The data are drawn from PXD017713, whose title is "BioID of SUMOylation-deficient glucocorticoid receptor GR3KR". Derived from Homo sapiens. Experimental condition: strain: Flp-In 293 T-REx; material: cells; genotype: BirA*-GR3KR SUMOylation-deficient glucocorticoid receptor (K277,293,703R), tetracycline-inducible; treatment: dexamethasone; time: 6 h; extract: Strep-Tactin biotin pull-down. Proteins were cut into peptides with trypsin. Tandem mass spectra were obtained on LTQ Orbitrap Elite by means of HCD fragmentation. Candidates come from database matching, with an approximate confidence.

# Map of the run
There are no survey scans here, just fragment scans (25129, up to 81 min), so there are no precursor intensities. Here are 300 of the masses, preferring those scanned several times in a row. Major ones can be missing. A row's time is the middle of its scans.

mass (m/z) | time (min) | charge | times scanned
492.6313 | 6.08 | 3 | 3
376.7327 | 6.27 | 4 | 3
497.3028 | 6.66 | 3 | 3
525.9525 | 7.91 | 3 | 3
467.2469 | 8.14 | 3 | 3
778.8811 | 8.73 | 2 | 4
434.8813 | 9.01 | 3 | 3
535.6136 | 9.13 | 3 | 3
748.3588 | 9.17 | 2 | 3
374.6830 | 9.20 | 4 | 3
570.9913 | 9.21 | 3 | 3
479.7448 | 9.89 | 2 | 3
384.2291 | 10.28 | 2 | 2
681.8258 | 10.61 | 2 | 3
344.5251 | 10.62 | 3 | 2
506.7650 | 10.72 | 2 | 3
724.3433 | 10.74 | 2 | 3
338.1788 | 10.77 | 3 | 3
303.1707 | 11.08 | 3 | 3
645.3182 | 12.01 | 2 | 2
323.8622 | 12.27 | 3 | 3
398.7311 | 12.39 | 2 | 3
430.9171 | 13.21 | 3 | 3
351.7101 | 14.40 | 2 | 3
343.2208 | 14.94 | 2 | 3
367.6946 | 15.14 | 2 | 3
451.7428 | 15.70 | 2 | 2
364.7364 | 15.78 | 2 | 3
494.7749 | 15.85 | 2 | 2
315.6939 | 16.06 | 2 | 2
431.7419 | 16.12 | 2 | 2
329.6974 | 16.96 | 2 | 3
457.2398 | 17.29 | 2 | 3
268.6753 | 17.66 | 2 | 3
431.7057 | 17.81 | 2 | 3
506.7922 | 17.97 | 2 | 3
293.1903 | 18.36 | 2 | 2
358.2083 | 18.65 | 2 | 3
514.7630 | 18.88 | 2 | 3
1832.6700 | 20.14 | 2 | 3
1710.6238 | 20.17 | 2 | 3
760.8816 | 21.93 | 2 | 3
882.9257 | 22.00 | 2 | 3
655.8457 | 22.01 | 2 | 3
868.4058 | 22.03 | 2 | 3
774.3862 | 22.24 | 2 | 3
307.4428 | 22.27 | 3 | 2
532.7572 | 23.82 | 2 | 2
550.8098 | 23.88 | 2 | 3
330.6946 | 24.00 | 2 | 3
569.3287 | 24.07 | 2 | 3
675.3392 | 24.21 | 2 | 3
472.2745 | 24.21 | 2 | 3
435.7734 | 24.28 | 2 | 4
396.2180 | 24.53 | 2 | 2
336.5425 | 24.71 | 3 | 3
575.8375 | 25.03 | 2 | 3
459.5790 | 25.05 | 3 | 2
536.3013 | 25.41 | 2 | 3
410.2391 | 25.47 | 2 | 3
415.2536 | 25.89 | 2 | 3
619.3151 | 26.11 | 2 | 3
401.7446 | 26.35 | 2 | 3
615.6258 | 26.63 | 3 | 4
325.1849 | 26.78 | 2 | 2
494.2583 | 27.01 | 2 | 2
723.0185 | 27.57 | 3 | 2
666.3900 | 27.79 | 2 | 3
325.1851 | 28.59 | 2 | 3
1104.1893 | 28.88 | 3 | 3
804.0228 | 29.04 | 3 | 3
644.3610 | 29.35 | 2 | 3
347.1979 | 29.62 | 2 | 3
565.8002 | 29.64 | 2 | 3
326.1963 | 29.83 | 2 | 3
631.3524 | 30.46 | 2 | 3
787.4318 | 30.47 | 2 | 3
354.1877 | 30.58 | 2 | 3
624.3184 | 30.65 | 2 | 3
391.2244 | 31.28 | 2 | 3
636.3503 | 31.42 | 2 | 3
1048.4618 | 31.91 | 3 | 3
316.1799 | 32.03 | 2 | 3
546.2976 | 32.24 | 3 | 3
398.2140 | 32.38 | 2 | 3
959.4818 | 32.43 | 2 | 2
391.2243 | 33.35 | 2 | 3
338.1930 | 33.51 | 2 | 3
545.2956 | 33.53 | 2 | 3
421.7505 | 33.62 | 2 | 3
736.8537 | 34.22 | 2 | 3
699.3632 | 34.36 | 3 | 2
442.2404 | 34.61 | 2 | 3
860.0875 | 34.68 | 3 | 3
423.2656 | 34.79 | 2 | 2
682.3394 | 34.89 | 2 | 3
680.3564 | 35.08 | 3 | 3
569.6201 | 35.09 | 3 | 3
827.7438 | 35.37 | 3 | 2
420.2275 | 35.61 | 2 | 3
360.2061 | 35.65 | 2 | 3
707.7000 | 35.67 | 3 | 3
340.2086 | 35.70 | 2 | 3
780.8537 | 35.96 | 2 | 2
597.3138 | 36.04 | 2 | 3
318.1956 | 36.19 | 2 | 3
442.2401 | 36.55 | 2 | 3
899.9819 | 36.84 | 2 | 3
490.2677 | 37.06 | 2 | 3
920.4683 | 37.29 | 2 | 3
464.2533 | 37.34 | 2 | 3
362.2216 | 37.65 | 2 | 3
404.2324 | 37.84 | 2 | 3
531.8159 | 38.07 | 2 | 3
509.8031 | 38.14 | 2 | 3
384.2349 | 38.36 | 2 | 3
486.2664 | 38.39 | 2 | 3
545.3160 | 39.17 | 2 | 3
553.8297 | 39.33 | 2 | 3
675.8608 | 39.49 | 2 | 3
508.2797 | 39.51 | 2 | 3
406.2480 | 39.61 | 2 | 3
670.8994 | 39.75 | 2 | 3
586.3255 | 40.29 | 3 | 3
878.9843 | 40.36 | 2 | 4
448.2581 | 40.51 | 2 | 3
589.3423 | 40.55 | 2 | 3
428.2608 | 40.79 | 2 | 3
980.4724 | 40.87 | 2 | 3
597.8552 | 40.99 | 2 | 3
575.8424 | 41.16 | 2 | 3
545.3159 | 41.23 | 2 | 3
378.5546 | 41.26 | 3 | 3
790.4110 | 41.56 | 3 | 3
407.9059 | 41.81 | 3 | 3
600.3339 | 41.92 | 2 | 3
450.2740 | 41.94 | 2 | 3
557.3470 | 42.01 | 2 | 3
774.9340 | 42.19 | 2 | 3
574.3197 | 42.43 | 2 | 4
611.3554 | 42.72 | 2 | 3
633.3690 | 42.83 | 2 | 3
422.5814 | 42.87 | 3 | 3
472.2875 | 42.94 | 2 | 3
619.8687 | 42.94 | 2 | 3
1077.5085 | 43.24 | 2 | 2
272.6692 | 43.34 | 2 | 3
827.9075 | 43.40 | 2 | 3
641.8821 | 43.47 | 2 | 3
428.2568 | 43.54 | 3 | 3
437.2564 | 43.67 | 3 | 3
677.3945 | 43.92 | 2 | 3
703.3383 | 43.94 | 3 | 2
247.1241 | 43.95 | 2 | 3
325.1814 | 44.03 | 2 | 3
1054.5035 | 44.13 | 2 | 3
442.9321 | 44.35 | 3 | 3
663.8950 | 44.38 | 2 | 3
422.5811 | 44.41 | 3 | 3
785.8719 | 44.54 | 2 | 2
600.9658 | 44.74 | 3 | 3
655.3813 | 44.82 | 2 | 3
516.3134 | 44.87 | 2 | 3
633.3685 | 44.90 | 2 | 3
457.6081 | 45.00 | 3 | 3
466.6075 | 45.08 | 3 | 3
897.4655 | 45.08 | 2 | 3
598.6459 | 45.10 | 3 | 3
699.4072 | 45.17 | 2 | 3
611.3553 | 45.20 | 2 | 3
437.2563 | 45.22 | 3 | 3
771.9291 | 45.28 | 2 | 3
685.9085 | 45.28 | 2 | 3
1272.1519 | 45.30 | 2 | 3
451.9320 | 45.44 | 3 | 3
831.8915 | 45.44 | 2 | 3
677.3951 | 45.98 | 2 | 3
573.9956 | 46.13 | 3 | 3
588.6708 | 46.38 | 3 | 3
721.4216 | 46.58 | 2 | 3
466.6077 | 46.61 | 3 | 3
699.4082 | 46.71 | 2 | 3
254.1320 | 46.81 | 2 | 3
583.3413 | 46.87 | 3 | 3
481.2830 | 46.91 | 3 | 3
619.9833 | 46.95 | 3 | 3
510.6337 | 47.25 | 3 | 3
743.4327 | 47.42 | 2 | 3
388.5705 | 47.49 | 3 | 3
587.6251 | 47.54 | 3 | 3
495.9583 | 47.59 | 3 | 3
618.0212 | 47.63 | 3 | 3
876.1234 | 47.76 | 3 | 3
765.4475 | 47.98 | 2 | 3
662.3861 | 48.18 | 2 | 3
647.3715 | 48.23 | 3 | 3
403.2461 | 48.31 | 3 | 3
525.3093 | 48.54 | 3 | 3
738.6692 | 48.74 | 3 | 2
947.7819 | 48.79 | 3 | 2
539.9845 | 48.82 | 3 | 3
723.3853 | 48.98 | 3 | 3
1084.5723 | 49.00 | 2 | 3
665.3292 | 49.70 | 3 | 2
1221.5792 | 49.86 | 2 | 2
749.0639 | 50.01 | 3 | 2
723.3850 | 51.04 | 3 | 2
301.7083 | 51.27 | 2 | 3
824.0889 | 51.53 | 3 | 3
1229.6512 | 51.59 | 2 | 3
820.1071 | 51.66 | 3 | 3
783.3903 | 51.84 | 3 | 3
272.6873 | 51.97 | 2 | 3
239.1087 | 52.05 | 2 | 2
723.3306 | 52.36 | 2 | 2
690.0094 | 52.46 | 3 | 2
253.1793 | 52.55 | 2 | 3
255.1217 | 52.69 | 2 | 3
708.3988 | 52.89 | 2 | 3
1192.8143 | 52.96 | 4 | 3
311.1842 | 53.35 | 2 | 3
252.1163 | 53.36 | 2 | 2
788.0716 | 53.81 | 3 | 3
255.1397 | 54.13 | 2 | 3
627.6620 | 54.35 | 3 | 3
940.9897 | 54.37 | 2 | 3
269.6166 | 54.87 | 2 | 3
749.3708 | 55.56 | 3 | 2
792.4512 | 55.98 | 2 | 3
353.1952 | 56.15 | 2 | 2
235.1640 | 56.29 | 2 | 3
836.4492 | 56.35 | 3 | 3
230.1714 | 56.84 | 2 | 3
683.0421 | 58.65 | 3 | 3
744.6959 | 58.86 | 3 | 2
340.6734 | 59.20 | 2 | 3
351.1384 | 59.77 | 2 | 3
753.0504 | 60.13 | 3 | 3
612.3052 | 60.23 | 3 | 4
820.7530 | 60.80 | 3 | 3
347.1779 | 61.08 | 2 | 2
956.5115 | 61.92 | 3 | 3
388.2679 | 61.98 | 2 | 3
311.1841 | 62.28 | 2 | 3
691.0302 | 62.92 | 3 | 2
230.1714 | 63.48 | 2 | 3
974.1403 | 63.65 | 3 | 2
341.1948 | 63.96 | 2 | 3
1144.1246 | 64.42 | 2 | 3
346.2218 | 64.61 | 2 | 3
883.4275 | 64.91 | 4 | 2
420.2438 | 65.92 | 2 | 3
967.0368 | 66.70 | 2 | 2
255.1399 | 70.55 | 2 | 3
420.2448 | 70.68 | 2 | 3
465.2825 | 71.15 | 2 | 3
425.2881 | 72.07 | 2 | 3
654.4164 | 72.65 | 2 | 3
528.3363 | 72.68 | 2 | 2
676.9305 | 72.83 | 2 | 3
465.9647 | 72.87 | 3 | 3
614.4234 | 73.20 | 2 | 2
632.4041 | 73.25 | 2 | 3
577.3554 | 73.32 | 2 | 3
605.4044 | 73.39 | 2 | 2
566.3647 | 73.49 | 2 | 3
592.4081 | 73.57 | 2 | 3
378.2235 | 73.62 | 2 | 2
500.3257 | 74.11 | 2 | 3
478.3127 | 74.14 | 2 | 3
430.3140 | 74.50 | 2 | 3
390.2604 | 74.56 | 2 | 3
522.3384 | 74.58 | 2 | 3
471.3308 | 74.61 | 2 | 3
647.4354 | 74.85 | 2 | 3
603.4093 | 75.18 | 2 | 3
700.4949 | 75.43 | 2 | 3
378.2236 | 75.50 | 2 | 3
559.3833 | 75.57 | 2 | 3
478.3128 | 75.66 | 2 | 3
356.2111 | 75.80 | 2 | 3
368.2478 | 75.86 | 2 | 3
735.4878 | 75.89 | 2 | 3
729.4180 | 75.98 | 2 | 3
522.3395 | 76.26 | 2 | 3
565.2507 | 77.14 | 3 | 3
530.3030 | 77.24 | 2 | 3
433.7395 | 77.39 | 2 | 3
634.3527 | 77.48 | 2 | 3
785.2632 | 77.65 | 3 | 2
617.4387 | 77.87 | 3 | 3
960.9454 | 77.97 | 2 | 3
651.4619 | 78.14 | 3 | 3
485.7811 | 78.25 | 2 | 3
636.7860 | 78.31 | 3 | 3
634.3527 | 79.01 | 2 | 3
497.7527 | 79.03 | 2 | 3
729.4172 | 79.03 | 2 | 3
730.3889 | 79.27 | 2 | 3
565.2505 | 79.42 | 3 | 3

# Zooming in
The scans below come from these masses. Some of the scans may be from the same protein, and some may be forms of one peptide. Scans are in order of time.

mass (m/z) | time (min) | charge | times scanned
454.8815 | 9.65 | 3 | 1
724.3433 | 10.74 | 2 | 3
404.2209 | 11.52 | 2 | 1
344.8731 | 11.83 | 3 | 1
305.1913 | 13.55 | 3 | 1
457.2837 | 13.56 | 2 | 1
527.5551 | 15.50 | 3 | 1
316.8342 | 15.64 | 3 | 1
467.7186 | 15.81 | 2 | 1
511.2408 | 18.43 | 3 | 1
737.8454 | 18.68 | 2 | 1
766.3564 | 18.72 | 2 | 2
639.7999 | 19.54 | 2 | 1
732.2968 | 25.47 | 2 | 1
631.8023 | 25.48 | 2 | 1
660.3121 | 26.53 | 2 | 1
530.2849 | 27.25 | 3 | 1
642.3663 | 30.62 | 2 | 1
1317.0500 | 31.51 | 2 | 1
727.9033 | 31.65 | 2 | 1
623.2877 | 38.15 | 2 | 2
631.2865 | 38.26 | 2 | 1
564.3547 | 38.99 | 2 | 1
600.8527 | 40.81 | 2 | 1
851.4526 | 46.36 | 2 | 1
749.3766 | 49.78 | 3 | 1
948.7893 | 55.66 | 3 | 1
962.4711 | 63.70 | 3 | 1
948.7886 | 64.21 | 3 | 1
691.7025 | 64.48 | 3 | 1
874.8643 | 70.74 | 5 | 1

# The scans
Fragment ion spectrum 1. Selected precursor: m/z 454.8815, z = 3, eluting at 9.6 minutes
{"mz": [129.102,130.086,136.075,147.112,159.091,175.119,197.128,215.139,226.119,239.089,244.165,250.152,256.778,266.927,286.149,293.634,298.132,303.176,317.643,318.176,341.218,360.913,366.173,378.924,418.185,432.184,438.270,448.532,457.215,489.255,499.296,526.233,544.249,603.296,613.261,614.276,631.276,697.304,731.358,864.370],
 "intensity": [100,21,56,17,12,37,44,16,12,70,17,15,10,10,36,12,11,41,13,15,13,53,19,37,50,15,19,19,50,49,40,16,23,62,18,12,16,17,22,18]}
Likeliest peptide: REGNSSQNWQR with an M+1 precursor (confidence 99%)
Source protein: Glucocorticoid receptor (NR3C1, P04150)
Explained peaks:
603.296	y4
457.215	b4
489.255	y3
303.176	y2
175.119	y1
286.149	b2
544.249	b5
731.358	y5
613.261	b6-H2O
526.233	b5-H2O
631.276	b6
159.091	imm W

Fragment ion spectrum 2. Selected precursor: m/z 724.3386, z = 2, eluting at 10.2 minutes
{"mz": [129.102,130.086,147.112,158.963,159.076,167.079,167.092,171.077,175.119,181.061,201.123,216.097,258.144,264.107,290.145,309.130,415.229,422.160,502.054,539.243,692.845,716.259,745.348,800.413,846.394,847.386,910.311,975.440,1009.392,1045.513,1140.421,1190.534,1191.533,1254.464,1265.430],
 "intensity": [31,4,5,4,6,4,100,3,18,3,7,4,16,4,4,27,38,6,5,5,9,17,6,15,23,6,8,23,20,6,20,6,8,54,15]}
Likeliest peptide: TGVSQETSENPGNK (confidence 99%)
Source protein: Glucocorticoid receptor (NR3C1, P04150)
Explained peaks:
415.229	y4
129.102	y1-H2O
975.440	y9
846.394	y8
258.144	b3
1191.533	y11 isotope
1190.534	y11
159.076	b2
745.348	y7
147.112	y1
130.086	y1-NH3

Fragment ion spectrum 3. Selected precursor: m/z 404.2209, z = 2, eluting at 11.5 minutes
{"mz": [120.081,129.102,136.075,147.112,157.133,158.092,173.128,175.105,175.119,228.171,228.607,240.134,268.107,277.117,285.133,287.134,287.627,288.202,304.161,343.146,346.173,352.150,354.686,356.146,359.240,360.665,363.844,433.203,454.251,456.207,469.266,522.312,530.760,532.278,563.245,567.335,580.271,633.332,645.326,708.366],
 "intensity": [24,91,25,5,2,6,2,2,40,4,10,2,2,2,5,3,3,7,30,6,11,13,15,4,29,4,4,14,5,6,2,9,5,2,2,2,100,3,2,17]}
Likeliest peptide: VFGSLER (confidence 50%); alternatively anything else (confidence 50%)
Source protein: Maternal embryonic leucine zipper kinase (MELK, Q14680), if the peptide is right
Explained peaks:
175.119	y1
120.081	imm F
708.366	y6
354.686	y6++
346.173	y6-NH3++
158.092	y1-NH3
287.134	y2-NH3

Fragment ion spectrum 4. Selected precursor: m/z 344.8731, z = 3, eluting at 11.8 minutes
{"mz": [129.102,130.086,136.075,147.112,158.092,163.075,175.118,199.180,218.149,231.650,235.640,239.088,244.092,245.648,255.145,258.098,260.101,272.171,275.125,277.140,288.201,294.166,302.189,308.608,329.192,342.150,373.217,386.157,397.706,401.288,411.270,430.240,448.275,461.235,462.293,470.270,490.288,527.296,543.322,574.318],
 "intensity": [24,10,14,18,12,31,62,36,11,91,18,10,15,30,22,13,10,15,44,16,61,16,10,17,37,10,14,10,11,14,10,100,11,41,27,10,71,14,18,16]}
Likeliest peptide: HRPVITGPR (confidence 99%)
Source protein: Nuclear factor 1 A-type (NFIA, Q12857)
Explained peaks:
430.240	y4
490.288	b4
175.118	y1
329.192	y3
245.648	b4++
462.293	a4
255.145	y2-NH3
543.322	y5
294.166	b2
277.140	b2-NH3
272.171	y2
158.092	y1-NH3
448.275	y8++
302.189	b5++

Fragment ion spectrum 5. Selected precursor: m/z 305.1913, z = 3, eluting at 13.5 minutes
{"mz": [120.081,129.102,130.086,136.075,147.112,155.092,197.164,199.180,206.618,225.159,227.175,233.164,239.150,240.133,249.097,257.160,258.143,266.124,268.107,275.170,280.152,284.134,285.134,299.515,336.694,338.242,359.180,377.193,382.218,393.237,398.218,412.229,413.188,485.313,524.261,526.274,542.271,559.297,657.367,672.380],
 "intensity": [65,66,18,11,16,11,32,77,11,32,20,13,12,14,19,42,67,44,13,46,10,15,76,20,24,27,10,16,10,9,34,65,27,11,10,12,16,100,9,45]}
Likeliest peptide: KLLFHQK (confidence 99%)
Source protein: Glucocorticoid receptor (NR3C1, P04150)
Explained peaks:
559.297	y4
199.180	LL-CO internal
285.134	FH internal
258.143	y2-NH3
129.102	y1-H2O
120.081	imm F
412.229	y3
275.170	y2
672.380	y5
266.124	HQ internal
257.160	y2-H2O
398.218	LFH internal
225.159	b2-NH3
338.242	b3-NH3
336.694	y5++
299.515	parent-NH3+++
227.175	LL internal
130.086	y1-NH3
147.112	y1
542.271	y4-NH3
526.274	LFHQ internal
485.313	b4-NH3
206.618	y3++
280.152	y4++
393.237	y6++

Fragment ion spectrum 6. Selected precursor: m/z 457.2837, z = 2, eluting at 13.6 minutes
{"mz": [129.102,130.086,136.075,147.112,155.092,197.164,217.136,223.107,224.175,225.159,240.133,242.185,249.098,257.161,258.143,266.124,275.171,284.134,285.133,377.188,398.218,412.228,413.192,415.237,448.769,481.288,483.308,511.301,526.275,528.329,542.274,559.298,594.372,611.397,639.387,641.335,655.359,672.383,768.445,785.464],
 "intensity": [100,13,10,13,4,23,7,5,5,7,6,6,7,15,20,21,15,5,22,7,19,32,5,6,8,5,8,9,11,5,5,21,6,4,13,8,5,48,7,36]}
The same neutral mass as scan 5, in a different charge state and at about the same time. The peaks in common include scan 5's y1, y2, y3, y4 and y5.
Likeliest peptide: KLLFHQK (confidence 99%)
Source protein: Glucocorticoid receptor (NR3C1, P04150)
Explained peaks:
129.102	y1-H2O
672.383	y5
785.464	y6
412.228	y3
285.133	FH internal
559.298	y4
266.124	HQ internal
258.143	y2-NH3
398.218	LFH internal
257.161	y2-H2O
275.171	y2
130.086	y1-NH3
147.112	y1
526.275	LFHQ internal
511.301	LLFH internal
448.769	parent-NH3++
225.159	b2-NH3
768.445	y6-NH3
242.185	b2
413.192	FHQ internal
542.274	y4-NH3
224.175	b2-H2O
655.359	y5-NH3

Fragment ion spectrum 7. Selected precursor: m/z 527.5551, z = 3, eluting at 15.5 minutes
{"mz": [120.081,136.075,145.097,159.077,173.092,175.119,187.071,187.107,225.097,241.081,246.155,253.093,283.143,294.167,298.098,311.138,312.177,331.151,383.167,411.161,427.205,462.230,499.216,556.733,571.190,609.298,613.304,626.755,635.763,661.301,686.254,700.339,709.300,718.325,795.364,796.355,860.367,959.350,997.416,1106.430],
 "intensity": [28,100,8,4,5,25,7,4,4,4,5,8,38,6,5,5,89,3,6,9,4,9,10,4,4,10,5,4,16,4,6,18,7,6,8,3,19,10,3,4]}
Likeliest peptide: YFSADHC(cam)SSVDHR (confidence 99%)
Source protein: Zinc finger protein 318 (ZNF318, Q5VUA4)
Explained peaks:
136.075	imm Y
312.177	y2
283.143	a2
120.081	imm F
175.119	y1
860.367	y7
700.339	y6
635.763	y11++
499.216	y8++
411.161	SADH internal
253.093	DH internal
187.071	AD internal
709.300	y12++
294.167	y2-H2O
298.098	HC(cam) internal
613.304	y5
311.138	b2
187.107	SV internal
556.733	y9++
626.755	y11-H2O++
225.097	DH-CO internal
159.077	SA internal
427.205	y3
997.416	y8

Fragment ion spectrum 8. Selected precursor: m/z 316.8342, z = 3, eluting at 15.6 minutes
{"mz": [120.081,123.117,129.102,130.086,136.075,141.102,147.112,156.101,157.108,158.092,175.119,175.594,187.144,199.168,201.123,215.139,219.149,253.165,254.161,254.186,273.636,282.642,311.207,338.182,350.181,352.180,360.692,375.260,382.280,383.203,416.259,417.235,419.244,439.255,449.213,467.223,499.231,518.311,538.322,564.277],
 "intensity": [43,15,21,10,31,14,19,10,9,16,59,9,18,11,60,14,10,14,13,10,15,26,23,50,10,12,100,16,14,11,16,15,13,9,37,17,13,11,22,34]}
Likeliest peptide: DIRPEYR (confidence 99%)
Source protein: Nuclear factor 1 A-type (NFIA, Q12857)
Explained peaks:
360.692	y5++
201.123	a2
175.119	y1
338.182	y2
449.213	y3-H2O
564.277	y4
136.075	imm Y
282.642	y4++
467.223	y3
158.092	y1-NH3
273.636	y4-H2O++
417.235	y6++
254.161	RP internal
352.180	y5-NH3++
383.203	RPE internal
157.108	y1-H2O

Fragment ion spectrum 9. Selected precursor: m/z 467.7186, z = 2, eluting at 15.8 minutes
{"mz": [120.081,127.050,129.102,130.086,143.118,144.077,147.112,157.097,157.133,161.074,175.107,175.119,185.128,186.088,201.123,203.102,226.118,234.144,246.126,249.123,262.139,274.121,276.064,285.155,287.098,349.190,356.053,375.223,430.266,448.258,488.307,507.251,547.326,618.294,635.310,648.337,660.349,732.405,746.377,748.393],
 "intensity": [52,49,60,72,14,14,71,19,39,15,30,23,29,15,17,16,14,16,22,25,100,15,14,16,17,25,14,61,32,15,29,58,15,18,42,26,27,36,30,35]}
Likeliest peptide: (cam)-NDC(cam)IIDK (confidence 70%); alternatively anything else (confidence 30%)
Source protein: Glucocorticoid receptor (NR3C1, P04150) (or a close relative), if the peptide is right
Explained peaks:
262.139	y2
130.086	y1-NH3
147.112	y1
375.223	y3
129.102	y1-H2O
488.307	y4
648.337	y5
287.098	b2
144.077	a1

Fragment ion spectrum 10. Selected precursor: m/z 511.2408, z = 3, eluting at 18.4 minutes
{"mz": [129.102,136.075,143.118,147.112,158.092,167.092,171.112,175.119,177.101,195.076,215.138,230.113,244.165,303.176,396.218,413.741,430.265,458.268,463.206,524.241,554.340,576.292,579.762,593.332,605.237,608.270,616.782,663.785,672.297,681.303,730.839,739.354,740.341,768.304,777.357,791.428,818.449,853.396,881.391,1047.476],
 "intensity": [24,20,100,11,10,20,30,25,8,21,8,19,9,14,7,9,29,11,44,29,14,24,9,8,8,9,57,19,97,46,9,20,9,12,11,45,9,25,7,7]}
Likeliest peptide: AVEGQH(cam)NYLC(cam)AGR (confidence 90%)
Source protein: Glucocorticoid receptor (NR3C1, P04150) (or a close relative)
Explained peaks:
143.118	a2
672.297	y11-H2O++
616.782	y10++
681.303	y11++
463.206	y4
171.112	b2
524.241	y8++
853.396	y7
175.119	y1
576.292	y5
136.075	imm Y
739.354	y6
303.176	y3
158.092	y1-NH3
608.270	y10-NH3++
579.762	y9-NH3++
730.839	y12++
1047.476	y8

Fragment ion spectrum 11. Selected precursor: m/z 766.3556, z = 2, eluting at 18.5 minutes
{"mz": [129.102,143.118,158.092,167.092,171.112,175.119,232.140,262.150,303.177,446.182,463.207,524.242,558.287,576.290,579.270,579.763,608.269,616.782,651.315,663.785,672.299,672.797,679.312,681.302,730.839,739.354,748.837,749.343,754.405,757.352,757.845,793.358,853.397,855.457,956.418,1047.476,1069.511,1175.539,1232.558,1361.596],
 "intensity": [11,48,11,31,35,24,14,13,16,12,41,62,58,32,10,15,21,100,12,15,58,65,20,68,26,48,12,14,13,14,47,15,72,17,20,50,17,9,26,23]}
Same neutral mass as scan 10, in a different charge state and at about the same time. Recurring here: scan 10's y5, y6, y7, y8, y8++, y10++, y11++ and y12++.
Likeliest peptide: AVEGQH(cam)NYLC(cam)AGR (confidence 90%)
Source protein: Glucocorticoid receptor (NR3C1, P04150) (or a close relative)
Explained peaks:
616.782	y10++
853.397	y7
681.302	y11++
672.797	y11-NH3++
524.242	y8++
672.299	y11-H2O++
1047.476	y8
739.354	y6
143.118	a2
757.845	parent-NH3++
463.207	y4
171.112	b2
576.290	y5
1232.558	y10
730.839	y12++
175.119	y1
1361.596	y11
608.269	y10-NH3++
679.312	b6
956.418	b8
1069.511	b9
303.177	y3
793.358	b7
579.763	y9-NH3++
232.140	y2
757.352	parent-H2O++
651.315	a6
446.182	y4-NH3
158.092	y1-NH3
1175.539	y9

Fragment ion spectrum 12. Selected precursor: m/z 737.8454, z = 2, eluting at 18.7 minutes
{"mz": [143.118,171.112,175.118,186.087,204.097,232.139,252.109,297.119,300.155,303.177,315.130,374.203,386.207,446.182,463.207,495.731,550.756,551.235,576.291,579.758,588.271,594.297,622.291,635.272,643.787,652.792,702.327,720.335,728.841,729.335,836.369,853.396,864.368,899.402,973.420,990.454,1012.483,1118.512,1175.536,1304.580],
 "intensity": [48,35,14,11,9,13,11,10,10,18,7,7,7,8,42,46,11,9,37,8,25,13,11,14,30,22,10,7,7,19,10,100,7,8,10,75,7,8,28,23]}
Relative to scan 11, the neutral mass is about 57.02 Da lighter. Recurring here: that scan's b2, y1, y2, y3, y4, y5 and y7. Moved by the same mass, divided by the ion's charge: scan 11's b6 to 622.291, b8 to 899.402, b9 to 1012.483, y8 to 990.454, y8++ to 495.731.
Likeliest peptide: AVEGQHNYLC(cam)AGR (confidence 99%)
Source protein: Glucocorticoid receptor (NR3C1, P04150) (or a close relative)
Explained peaks:
853.396	y7
990.454	y8
143.118	a2
495.731	y8++
463.207	y4
576.291	y5
171.112	b2
643.787	y11-H2O++
1175.536	y10
588.271	y10++
1304.580	y11
652.792	y11++
729.335	parent-NH3++
303.177	y3
175.118	y1
232.139	y2
594.297	a6
252.109	HN internal
186.087	GQ internal
622.291	b6
836.369	y7-NH3
297.119	EGQ-H2O internal
973.420	y8-NH3
702.327	y12++
300.155	b3
579.758	y10-NH3++
899.402	b8
446.182	y4-NH3
1118.512	y9
315.130	EGQ internal
1012.483	b9
728.841	parent-H2O++

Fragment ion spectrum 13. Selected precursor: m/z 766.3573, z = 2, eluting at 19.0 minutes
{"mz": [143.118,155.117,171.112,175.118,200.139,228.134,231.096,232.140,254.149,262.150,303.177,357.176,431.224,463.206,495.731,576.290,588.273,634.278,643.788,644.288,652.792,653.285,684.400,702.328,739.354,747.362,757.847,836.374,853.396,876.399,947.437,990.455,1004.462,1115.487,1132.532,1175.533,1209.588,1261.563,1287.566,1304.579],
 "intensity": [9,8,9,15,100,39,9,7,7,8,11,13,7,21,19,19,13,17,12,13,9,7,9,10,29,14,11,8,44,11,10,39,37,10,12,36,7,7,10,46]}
The same neutral mass as scan 10, at another charge. A modification may sit on another residue here, which would move the fragments between the two sites. The peaks in common include scan 10's y1, y3, y4, y5, y6 and y7.
Likeliest peptide: (cam)-AVEGQHNYLC(cam)AGR (confidence 85%); alternatively anything else (confidence 15%)
Source protein: Glucocorticoid receptor (NR3C1, P04150) (or a close relative)
Explained peaks:
200.139	a2
1304.579	y11
853.396	y7
228.134	b2
990.455	y8
1175.533	y10
739.354	y6
463.206	y4
576.290	y5
495.731	y8++
175.118	y1
644.288	y11-H2O++ isotope
357.176	b3
588.273	y10++
643.788	y11-H2O++
303.177	y3
757.847	parent-NH3++
702.328	y12++
652.792	y11++
836.374	y7-NH3
232.140	y2

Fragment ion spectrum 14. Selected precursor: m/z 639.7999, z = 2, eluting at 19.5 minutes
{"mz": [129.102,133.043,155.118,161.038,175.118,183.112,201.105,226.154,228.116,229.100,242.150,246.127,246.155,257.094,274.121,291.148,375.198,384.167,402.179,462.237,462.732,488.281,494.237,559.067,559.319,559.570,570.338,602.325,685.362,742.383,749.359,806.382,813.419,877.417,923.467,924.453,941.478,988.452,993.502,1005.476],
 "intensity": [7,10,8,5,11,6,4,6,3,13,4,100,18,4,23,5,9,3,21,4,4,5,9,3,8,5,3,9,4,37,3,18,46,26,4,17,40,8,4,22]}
Likeliest peptide: C(cam)LQAGM(ox)NLEAR (confidence 99%)
Source protein: Glucocorticoid receptor (NR3C1, P04150)
Explained peaks:
246.127	a2
813.419	y8-CH4SO
941.478	y9-CH4SO
742.383	y7-CH4SO
877.417	y8
274.121	b2
1005.476	y9
402.179	b3
246.155	y2
806.382	y7
175.118	y1
133.043	a1
494.237	y9-H2O++
375.198	y3
602.325	y5
988.452	y9-NH3
488.281	y4
685.362	y6-CH4SO
242.150	LQ internal
384.167	b3-H2O
749.359	y6

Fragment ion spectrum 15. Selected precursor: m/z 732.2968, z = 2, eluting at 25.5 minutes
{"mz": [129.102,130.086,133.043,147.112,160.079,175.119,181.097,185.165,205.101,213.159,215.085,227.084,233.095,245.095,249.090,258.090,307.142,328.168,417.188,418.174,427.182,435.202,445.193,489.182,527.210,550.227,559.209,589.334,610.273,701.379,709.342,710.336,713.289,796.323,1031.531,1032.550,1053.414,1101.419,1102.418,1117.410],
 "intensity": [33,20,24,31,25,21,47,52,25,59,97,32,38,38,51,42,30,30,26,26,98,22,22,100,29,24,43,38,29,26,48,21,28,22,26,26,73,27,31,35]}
Likeliest peptide: MTLPC(cam)M(ox)YDQC(cam)K with an M+1 precursor (confidence 99%)
Source protein: Glucocorticoid receptor (NR3C1, P04150)
Explained peaks:
215.085	b2-H2O
1053.414	y8-CH4SO
559.209	y8++
233.095	b2
1117.410	y8
129.102	y1-H2O
147.112	y1
307.142	y2
328.168	b3-H2O
527.210	y8-CH4SO++
713.289	y5
417.188	y3-H2O
418.174	y3-NH3
205.101	a2
133.043	imm C(cam)
550.227	y4
435.202	y3
796.323	y6-CH4SO
130.086	y1-NH3

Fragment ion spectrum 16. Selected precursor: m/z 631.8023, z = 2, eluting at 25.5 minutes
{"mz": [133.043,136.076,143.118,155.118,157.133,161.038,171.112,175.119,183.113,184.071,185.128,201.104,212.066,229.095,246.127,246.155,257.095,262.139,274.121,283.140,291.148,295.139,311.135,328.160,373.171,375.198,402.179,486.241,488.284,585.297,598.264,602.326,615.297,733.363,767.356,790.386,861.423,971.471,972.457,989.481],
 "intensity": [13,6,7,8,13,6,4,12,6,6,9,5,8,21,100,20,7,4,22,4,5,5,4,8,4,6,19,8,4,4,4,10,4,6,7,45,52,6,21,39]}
Against scan 14, this peptide measures about 16.00 Da lighter. Shared peaks include that scan's b2, b3, y1, y2, y3, y4 and y5. Moved by the same mass: that scan's y6 to 733.363, y7 to 790.386, y8 to 861.423, y9 to 989.481.
Likeliest peptide: C(cam)LQAGMNLEAR (confidence 99%)
Source protein: Glucocorticoid receptor (NR3C1, P04150)
Explained peaks:
246.127	a2
861.423	y8
790.386	y7
989.481	y9
274.121	b2
972.457	y9-NH3
246.155	y2
402.179	b3
133.043	a1
175.119	y1
602.326	y5
486.241	y9-H2O++
733.363	y6
375.198	y3
971.471	y9-H2O
585.297	y5-NH3
488.284	y4

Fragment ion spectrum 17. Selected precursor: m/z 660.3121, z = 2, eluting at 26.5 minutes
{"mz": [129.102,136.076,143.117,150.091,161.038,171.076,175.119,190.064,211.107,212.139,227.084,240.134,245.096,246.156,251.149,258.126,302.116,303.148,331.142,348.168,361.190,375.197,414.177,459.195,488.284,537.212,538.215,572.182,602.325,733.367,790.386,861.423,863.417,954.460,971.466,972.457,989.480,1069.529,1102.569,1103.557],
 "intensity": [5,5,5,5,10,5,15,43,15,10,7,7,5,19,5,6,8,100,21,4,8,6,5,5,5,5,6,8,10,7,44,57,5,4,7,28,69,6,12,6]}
Compared with scan 16, this peptide measures about 57.02 Da heavier. Shared peaks include that scan's y2, y3, y4, y5, y6, y7, y8 and y9. Moved by the same mass: scan 16's b2 to 331.142.
Likeliest peptide: (cam)-C(cam)LQAGMNLEAR (confidence 70%); alternatively anything else (confidence 30%)
Source protein: Glucocorticoid receptor (NR3C1, P04150), if the peptide is right
Explained peaks:
303.148	a2
989.480	y9
861.423	y8
790.386	y7
190.064	a1
972.457	y9-NH3
331.142	b2
246.156	y2
175.119	y1
1102.569	y10
602.325	y5
971.466	y9-H2O
733.367	y6
375.197	y3
488.284	y4

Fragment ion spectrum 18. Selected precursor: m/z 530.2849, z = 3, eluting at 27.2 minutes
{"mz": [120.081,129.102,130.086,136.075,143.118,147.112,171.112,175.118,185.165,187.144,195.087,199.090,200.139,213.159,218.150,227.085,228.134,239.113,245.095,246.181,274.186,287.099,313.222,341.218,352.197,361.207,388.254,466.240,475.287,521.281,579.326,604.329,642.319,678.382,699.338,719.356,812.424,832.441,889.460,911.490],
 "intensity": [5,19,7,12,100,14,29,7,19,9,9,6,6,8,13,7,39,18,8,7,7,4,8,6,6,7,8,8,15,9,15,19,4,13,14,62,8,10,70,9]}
Likeliest peptide: no reliable match

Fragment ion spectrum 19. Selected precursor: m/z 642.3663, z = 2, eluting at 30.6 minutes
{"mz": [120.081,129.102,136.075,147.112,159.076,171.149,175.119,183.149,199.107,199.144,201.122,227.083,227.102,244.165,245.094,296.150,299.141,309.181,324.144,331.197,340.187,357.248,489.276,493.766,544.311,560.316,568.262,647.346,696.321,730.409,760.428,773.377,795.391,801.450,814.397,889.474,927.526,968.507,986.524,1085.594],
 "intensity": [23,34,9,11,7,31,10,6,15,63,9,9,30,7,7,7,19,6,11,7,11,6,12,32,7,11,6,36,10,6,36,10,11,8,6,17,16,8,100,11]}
Likeliest peptide: VVVPELSAGVASR (confidence 99%)
Source protein: PH-interacting protein (PHIP, Q8WWQ0)
Explained peaks:
986.524	y10
199.144	b2
760.428	y8
647.346	y7
493.766	y10++
171.149	a2
227.102	PE internal
889.474	y9
199.107	PE-CO internal
489.276	y5
1085.594	y11
340.187	PEL internal
560.316	y6
175.119	y1
201.122	LS internal
968.507	y10-H2O
159.076	SA internal

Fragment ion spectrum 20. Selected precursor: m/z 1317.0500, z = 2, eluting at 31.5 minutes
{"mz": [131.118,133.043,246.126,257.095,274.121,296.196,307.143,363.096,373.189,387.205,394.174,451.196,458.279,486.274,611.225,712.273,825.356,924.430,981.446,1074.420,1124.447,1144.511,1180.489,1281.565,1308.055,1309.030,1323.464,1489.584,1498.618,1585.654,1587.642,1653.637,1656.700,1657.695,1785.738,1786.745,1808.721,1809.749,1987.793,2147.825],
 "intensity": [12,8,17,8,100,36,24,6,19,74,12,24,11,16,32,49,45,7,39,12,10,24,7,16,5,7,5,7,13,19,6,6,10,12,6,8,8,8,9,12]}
Likeliest peptide: LC(cam)LVC(cam)SDEASGC(cam)HYGVLTC(cam)GSC(cam)K (confidence 99%)
Source protein: Glucocorticoid receptor (NR3C1, P04150)
Explained peaks:
274.121	b2
387.205	b3
712.273	y6
825.356	y7
981.446	y9
611.225	y5
1144.511	y10
307.143	y2
451.196	y4
373.189	C(cam)LV internal
1585.654	y14
246.126	a2
486.274	b4
1281.565	y11
1498.618	y13
1074.420	y19++
2147.825	y19
1657.695	y15 isotope
394.174	y3
458.279	a4
1656.700	y15
1987.793	y18
133.043	imm C(cam)
1786.745	y16 isotope
1808.721	b16
1489.584	b13
1180.489	y21++
924.430	y8
1785.738	y16
363.096	C(cam)SD internal

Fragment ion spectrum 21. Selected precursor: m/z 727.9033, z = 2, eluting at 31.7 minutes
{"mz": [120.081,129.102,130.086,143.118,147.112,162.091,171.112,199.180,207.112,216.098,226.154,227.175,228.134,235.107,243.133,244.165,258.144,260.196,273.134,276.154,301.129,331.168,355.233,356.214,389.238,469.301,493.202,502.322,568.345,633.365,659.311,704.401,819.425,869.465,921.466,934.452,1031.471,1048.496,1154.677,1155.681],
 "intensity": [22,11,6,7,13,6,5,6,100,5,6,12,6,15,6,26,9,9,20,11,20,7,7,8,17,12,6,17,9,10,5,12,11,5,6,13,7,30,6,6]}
Likeliest peptide: HYGITSPISLAAPK (confidence 90%)
Source protein: Poly(A) polymerase alpha (PAPOLA, P51003)
Explained peaks:
244.165	y2
273.134	a2
301.129	b2
147.112	y1
129.102	y1-H2O
568.345	y6-H2O
1155.681	y12 isotope
1154.677	y12
130.086	y1-NH3
226.154	y2-H2O
659.311	b6

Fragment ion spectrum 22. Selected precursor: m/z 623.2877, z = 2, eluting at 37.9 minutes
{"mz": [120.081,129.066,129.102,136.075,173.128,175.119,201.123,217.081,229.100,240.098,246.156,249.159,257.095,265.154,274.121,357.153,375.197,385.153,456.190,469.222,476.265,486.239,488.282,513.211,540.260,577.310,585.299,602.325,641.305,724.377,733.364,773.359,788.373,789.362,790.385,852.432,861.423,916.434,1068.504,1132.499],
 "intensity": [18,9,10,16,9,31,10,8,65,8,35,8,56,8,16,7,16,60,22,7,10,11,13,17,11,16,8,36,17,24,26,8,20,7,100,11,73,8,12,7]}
Compared with scan 16, the neutral mass is about 17.03 Da lighter. The peaks in common include scan 16's y1, y2, y3, y4, y5, y6, y7 and y8. Shifted by that mass: scan 16's b3 to 385.153.
Likeliest peptide: C(cam)LQ(-nh3)AGMNLEAR (confidence 75%); alternatively anything else (confidence 25%)
Source protein: Glucocorticoid receptor (NR3C1, P04150), if the peptide is right
Explained peaks:
790.385	y7
861.423	y8
385.153	b3
602.325	y5
246.156	y2
175.119	y1
733.364	y6
456.190	b4
513.211	b5
274.121	b2
375.197	y3
488.282	y4
1068.504	y10-NH3
129.066	AG internal
240.098	Q(-nh3)AG internal
585.299	y5-NH3
773.359	y7-NH3

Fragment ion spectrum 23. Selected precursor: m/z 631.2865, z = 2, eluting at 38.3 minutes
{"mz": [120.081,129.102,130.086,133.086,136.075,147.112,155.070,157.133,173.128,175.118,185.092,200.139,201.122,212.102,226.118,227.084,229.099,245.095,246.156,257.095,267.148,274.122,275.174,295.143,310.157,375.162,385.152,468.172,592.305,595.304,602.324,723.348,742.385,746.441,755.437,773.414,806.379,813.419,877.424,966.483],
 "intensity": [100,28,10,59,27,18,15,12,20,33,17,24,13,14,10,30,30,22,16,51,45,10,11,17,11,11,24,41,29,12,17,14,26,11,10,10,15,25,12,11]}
Compared with scan 14, the neutral mass is about 17.03 Da lighter. Shared peaks include scan 14's y1, y2, y5, y7 and y8. Moved by the same mass: that scan's b2 to 257.095, b3 to 385.152.
Likeliest peptide: C(pyrocam)LQAGM(ox)NLEAR (confidence 75%); alternatively anything else (confidence 25%)
Source protein: Glucocorticoid receptor (NR3C1, P04150), if the peptide is right
Explained peaks:
257.095	b2
175.118	y1
229.099	a2
742.385	y7-CH4SO
813.419	y8-CH4SO
385.152	b3
602.324	y5
246.156	y2
806.379	y7
877.424	y8

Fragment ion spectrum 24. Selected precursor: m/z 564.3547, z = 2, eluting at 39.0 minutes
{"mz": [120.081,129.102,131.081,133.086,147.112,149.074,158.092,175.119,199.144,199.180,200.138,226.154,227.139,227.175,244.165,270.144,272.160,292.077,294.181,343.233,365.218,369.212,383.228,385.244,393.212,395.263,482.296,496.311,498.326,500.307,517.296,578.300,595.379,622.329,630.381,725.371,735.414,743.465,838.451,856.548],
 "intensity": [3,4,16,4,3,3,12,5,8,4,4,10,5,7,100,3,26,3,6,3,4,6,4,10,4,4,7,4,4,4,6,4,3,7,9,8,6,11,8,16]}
Likeliest peptide: (cam)-TLLLLSSVPK (confidence 65%); alternatively anything else (confidence 35%)
Source protein: Glucocorticoid receptor (NR3C1, P04150), if the peptide is right
Explained peaks:
244.165	y2
272.160	b2
856.548	y8
131.081	a1
743.465	y7
385.244	b3
226.154	y2-H2O
630.381	y6
227.175	LL internal
517.296	y5
227.139	y2-NH3
199.180	LL-CO internal
129.102	y1-H2O
498.326	b4
147.112	y1
343.233	y3

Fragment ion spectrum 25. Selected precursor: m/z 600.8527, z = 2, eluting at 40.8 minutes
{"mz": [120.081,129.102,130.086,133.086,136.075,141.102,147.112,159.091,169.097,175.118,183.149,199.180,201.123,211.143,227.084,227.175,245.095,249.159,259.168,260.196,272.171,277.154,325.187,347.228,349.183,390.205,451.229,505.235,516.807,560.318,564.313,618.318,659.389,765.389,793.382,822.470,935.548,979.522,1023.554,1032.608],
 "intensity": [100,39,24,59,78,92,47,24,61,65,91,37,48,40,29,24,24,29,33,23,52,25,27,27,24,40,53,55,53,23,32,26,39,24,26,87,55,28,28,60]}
Likeliest peptide: PAPLNTFLSIK (confidence 99%)
Source protein: Zinc finger protein 318 (ZNF318, Q5VUA4)
Explained peaks:
120.081	imm F
141.102	a2
822.470	y7
169.097	b2
1032.608	y9
935.548	y8
516.807	y9++
147.112	y1
129.102	y1-H2O
347.228	y3
325.187	PLN internal
130.086	y1-NH3
260.196	y2

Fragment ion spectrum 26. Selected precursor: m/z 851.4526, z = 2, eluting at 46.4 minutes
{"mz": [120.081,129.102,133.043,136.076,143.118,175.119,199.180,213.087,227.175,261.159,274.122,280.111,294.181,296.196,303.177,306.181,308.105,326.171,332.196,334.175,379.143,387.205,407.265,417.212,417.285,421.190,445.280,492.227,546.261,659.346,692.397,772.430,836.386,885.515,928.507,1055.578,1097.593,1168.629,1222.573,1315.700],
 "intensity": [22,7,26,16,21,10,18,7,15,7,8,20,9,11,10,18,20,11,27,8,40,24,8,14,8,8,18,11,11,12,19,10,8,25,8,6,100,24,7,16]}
Likeliest peptide: LLC(cam)FAPDLIINEQR (confidence 99%)
Source protein: Glucocorticoid receptor (NR3C1, P04150)
Explained peaks:
1097.593	y9
379.143	C(cam)FA internal
133.043	imm C(cam)
885.515	y7
1168.629	y10
387.205	b3
120.081	imm F
280.111	C(cam)F-CO internal
308.105	C(cam)F internal
199.180	a2
1315.700	y11
227.175	b2
659.346	y5
326.171	PDL internal
492.227	LC(cam)FA internal
546.261	y4
303.177	y2
175.119	y1
772.430	y6
274.122	LC(cam) internal
421.190	LC(cam)F internal
213.087	PD internal

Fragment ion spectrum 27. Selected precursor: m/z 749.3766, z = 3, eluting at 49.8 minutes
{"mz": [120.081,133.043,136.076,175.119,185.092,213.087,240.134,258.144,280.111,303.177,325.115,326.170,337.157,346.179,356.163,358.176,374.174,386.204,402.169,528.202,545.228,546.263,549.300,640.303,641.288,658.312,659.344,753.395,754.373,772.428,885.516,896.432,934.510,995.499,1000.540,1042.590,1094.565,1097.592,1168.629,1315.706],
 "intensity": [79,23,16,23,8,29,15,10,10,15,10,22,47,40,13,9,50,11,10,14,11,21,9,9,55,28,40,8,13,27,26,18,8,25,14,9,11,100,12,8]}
Likeliest peptide: (cam)-QSSANLLC(cam)FAPDLIINEQR (confidence 30%); alternatively anything else (confidence 70%)
Source protein: Glucocorticoid receptor (NR3C1, P04150), if the peptide is right
Explained peaks:
1097.592	y9
120.081	imm F
641.288	b6-NH3
659.344	y5
213.087	PD internal
658.312	b6
772.428	y6
885.516	y7
133.043	imm C(cam)
175.119	y1
326.170	PDL internal
546.263	y4
303.177	y2
528.202	b5-NH3
1000.540	y8
754.373	b7-NH3
1168.629	y10
545.228	b5
386.204	SANL internal
640.303	b6-H2O
549.300	y9++
185.092	PD-CO internal
1315.706	y11
753.395	b7-H2O

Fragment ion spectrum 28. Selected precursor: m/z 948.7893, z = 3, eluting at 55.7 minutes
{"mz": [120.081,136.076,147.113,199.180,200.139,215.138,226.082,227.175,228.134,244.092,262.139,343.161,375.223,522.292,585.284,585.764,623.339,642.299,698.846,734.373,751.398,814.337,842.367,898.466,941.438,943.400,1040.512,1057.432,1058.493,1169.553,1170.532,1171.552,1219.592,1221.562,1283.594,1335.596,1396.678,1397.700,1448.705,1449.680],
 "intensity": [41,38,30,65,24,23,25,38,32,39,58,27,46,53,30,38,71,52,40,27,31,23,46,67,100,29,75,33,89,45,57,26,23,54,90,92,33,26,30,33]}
Likeliest peptide: LLDSM(ox)HEVVENLLNYC(cam)FQTFLDK (confidence 98%)
Source protein: Glucocorticoid receptor (NR3C1, P04150)
Explained peaks:
941.438	b8
1335.596	y10
1283.594	b11
1058.493	y8
1040.512	b9
623.339	y5
898.466	y7
199.180	a2
262.139	y2
1221.562	y9
522.292	y4
642.299	b11++
842.367	b7
375.223	y3
1169.553	b10
120.081	imm F
698.846	b12++
244.092	EN internal
136.076	imm Y
227.175	b2
1396.678	b12
228.134	NL internal
751.398	y6
585.284	b10++
147.113	y1
734.373	y6-NH3
343.161	VEN internal
226.082	EN-H2O internal
200.139	NL-CO internal
1219.592	b11-CH4SO

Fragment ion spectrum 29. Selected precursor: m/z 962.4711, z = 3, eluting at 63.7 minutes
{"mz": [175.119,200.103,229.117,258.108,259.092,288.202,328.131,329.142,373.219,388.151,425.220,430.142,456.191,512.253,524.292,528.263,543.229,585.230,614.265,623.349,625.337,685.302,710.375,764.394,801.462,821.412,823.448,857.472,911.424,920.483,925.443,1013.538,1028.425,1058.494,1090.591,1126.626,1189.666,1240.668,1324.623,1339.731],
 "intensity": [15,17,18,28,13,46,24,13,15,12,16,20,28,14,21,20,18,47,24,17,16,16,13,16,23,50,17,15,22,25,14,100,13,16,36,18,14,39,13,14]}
Likeliest peptide: no confident match

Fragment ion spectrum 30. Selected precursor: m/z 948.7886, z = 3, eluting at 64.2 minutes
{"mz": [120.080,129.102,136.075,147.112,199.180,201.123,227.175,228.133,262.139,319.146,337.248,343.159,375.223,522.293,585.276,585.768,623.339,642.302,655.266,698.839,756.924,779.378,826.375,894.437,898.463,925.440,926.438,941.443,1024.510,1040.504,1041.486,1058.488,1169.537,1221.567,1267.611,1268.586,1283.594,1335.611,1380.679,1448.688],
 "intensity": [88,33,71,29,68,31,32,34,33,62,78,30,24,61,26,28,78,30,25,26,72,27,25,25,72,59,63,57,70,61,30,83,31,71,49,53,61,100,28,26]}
Same precursor as scan 28, but 9 min later. Shared peaks include that scan's y2, y3, y4, y5, y7, y8, y9 and y10.
Likeliest peptide: LLDSM(ox)HEVVENLLNYC(cam)FQTFLDK (confidence 98%)
Source protein: Glucocorticoid receptor (NR3C1, P04150)
Explained peaks:
1335.611	y10
120.080	imm F
1058.488	y8
623.339	y5
898.463	y7
136.075	imm Y
1221.567	y9
199.180	a2
1040.504	b9
1283.594	b11
522.293	y4
941.443	b8
228.133	NL internal
129.102	y1-H2O
262.139	y2
227.175	b2
1169.537	b10
1041.486	y8-NH3
343.159	VEN internal
642.302	b11++
147.112	y1
1448.688	y11
698.839	b12++
585.276	b10++
375.223	y3

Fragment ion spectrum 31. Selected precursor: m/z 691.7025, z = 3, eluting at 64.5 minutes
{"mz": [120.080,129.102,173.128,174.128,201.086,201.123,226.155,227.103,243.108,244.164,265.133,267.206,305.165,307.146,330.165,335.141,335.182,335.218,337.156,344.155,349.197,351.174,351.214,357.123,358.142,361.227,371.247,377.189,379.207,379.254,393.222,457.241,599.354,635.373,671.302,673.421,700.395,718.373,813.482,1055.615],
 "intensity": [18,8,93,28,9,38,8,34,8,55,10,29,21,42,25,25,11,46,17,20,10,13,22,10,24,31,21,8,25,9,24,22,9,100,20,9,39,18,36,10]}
Likeliest peptide: SIEFPEMLAEIITNQIPK (confidence 90%)
Source protein: Glucocorticoid receptor (NR3C1, P04150)
Explained peaks:
173.128	a2
244.164	y2
700.395	y6
201.123	b2
813.482	y7
330.165	b3
358.142	PEM internal
457.241	ITNQ internal
671.302	PEMLAE internal
344.155	TNQ internal
120.080	imm F
1055.615	y9
599.354	y5
226.155	y2-H2O
129.102	y1-H2O

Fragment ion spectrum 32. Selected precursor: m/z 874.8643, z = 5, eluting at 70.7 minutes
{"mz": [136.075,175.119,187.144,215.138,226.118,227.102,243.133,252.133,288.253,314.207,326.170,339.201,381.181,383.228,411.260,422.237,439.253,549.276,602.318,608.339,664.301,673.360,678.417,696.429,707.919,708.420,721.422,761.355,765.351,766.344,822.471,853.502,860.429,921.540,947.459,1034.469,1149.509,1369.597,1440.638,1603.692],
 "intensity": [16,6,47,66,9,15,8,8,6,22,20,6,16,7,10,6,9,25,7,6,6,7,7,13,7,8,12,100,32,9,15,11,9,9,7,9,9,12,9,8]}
Likeliest peptide: TIVPATLPQLTPTLVSLLEVIEPEVLYAGYDSSVPDSTWR (confidence 90%)
Source protein: Glucocorticoid receptor (NR3C1, P04150)
Explained peaks:
761.355	y6
215.138	b2
187.144	a2
549.276	y4
314.207	b3
326.170	PEV internal
136.075	imm Y
381.181	y6++
227.102	EP internal
696.429	b7
1369.597	y12
411.260	b4
860.429	y7
439.253	VIEP internal
1149.509	y10
1440.638	y13
921.540	b9
226.118	PQ internal
1603.692	y14
243.133	LE internal
678.417	b7-H2O
947.459	y8
602.318	PEVLY internal
383.228	PATL internal
664.301	y5
608.339	PATLPQ internal
339.201	LPQ internal
175.119	y1

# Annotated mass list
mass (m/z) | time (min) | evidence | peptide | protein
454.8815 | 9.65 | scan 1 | REGNSSQNWQR with an M+1 precursor | NR3C1
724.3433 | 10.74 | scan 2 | TGVSQETSENPGNK | NR3C1
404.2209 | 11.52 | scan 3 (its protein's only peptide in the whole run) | VFGSLER (only a guess) | MELK, if the peptide is right (rests on one peptide)
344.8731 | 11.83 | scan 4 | HRPVITGPR | NFIA
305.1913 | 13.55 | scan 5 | KLLFHQK | NR3C1
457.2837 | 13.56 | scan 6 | KLLFHQK | NR3C1
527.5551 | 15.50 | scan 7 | YFSADHC(cam)SSVDHR | ZNF318
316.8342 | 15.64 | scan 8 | DIRPEYR | NFIA
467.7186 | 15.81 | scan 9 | (cam)-NDC(cam)IIDK (uncertain) | NR3C1 (or a close relative), if the peptide is right
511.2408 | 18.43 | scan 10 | AVEGQH(cam)NYLC(cam)AGR | NR3C1 (or a close relative)
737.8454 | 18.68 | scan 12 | AVEGQHNYLC(cam)AGR | NR3C1 (or a close relative)
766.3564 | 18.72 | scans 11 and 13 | AVEGQH(cam)NYLC(cam)AGR | NR3C1 (or a close relative)
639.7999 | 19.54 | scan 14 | C(cam)LQAGM(ox)NLEAR | NR3C1
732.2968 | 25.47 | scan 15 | MTLPC(cam)M(ox)YDQC(cam)K with an M+1 precursor | NR3C1
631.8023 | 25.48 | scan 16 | C(cam)LQAGMNLEAR | NR3C1
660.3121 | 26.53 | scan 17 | (cam)-C(cam)LQAGMNLEAR (uncertain) | NR3C1, if the peptide is right
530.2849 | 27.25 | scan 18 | unknown | -
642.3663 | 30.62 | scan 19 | VVVPELSAGVASR | PHIP
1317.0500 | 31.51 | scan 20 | LC(cam)LVC(cam)SDEASGC(cam)HYGVLTC(cam)GSC(cam)K | NR3C1
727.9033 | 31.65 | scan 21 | HYGITSPISLAAPK | PAPOLA
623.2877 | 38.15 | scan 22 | C(cam)LQ(-nh3)AGMNLEAR (uncertain) | NR3C1, if the peptide is right
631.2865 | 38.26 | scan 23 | C(pyrocam)LQAGM(ox)NLEAR (uncertain) | NR3C1, if the peptide is right
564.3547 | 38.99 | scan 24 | (cam)-TLLLLSSVPK (uncertain) | NR3C1, if the peptide is right
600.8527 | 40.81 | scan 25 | PAPLNTFLSIK | ZNF318
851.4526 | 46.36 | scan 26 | LLC(cam)FAPDLIINEQR | NR3C1
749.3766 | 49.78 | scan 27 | (cam)-QSSANLLC(cam)FAPDLIINEQR (only a guess) | NR3C1, if the peptide is right
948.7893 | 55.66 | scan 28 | LLDSM(ox)HEVVENLLNYC(cam)FQTFLDK | NR3C1
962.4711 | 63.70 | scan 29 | unknown | -
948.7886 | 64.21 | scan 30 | LLDSM(ox)HEVVENLLNYC(cam)FQTFLDK | NR3C1
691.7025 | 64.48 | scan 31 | SIEFPEMLAEIITNQIPK | NR3C1
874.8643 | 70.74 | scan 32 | TIVPATLPQLTPTLVSLLEVIEPEVLYAGYDSSVPDSTWR | NR3C1

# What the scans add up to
- Scans 1, 2, 5, 6, 10, 11, 12, 13, 14, 15, 16, 20, 26, 28, 30, 31 and 32: 11 peptides of Glucocorticoid receptor (NR3C1, P04150). These scans cover residues 420-442, 448-460, 481-491, 505-558, 620-644, 704-714, 721-743, 746-763 and 771-777 of its 777 residues. 1 of the peptides could also come from a close relative. Scans 9, 17, 22, 23, 24 and 27 may belong here too.
- Scans 4 and 8: 2 peptides of Nuclear factor 1 A-type (NFIA, Q12857). These scans cover residues 82-88 and 350-358 of its 509 residues.
- Scans 7 and 25: 2 peptides of Zinc finger protein 318 (ZNF318, Q5VUA4). These scans cover residues 639-651 and 1370-1380 of its 2279 residues.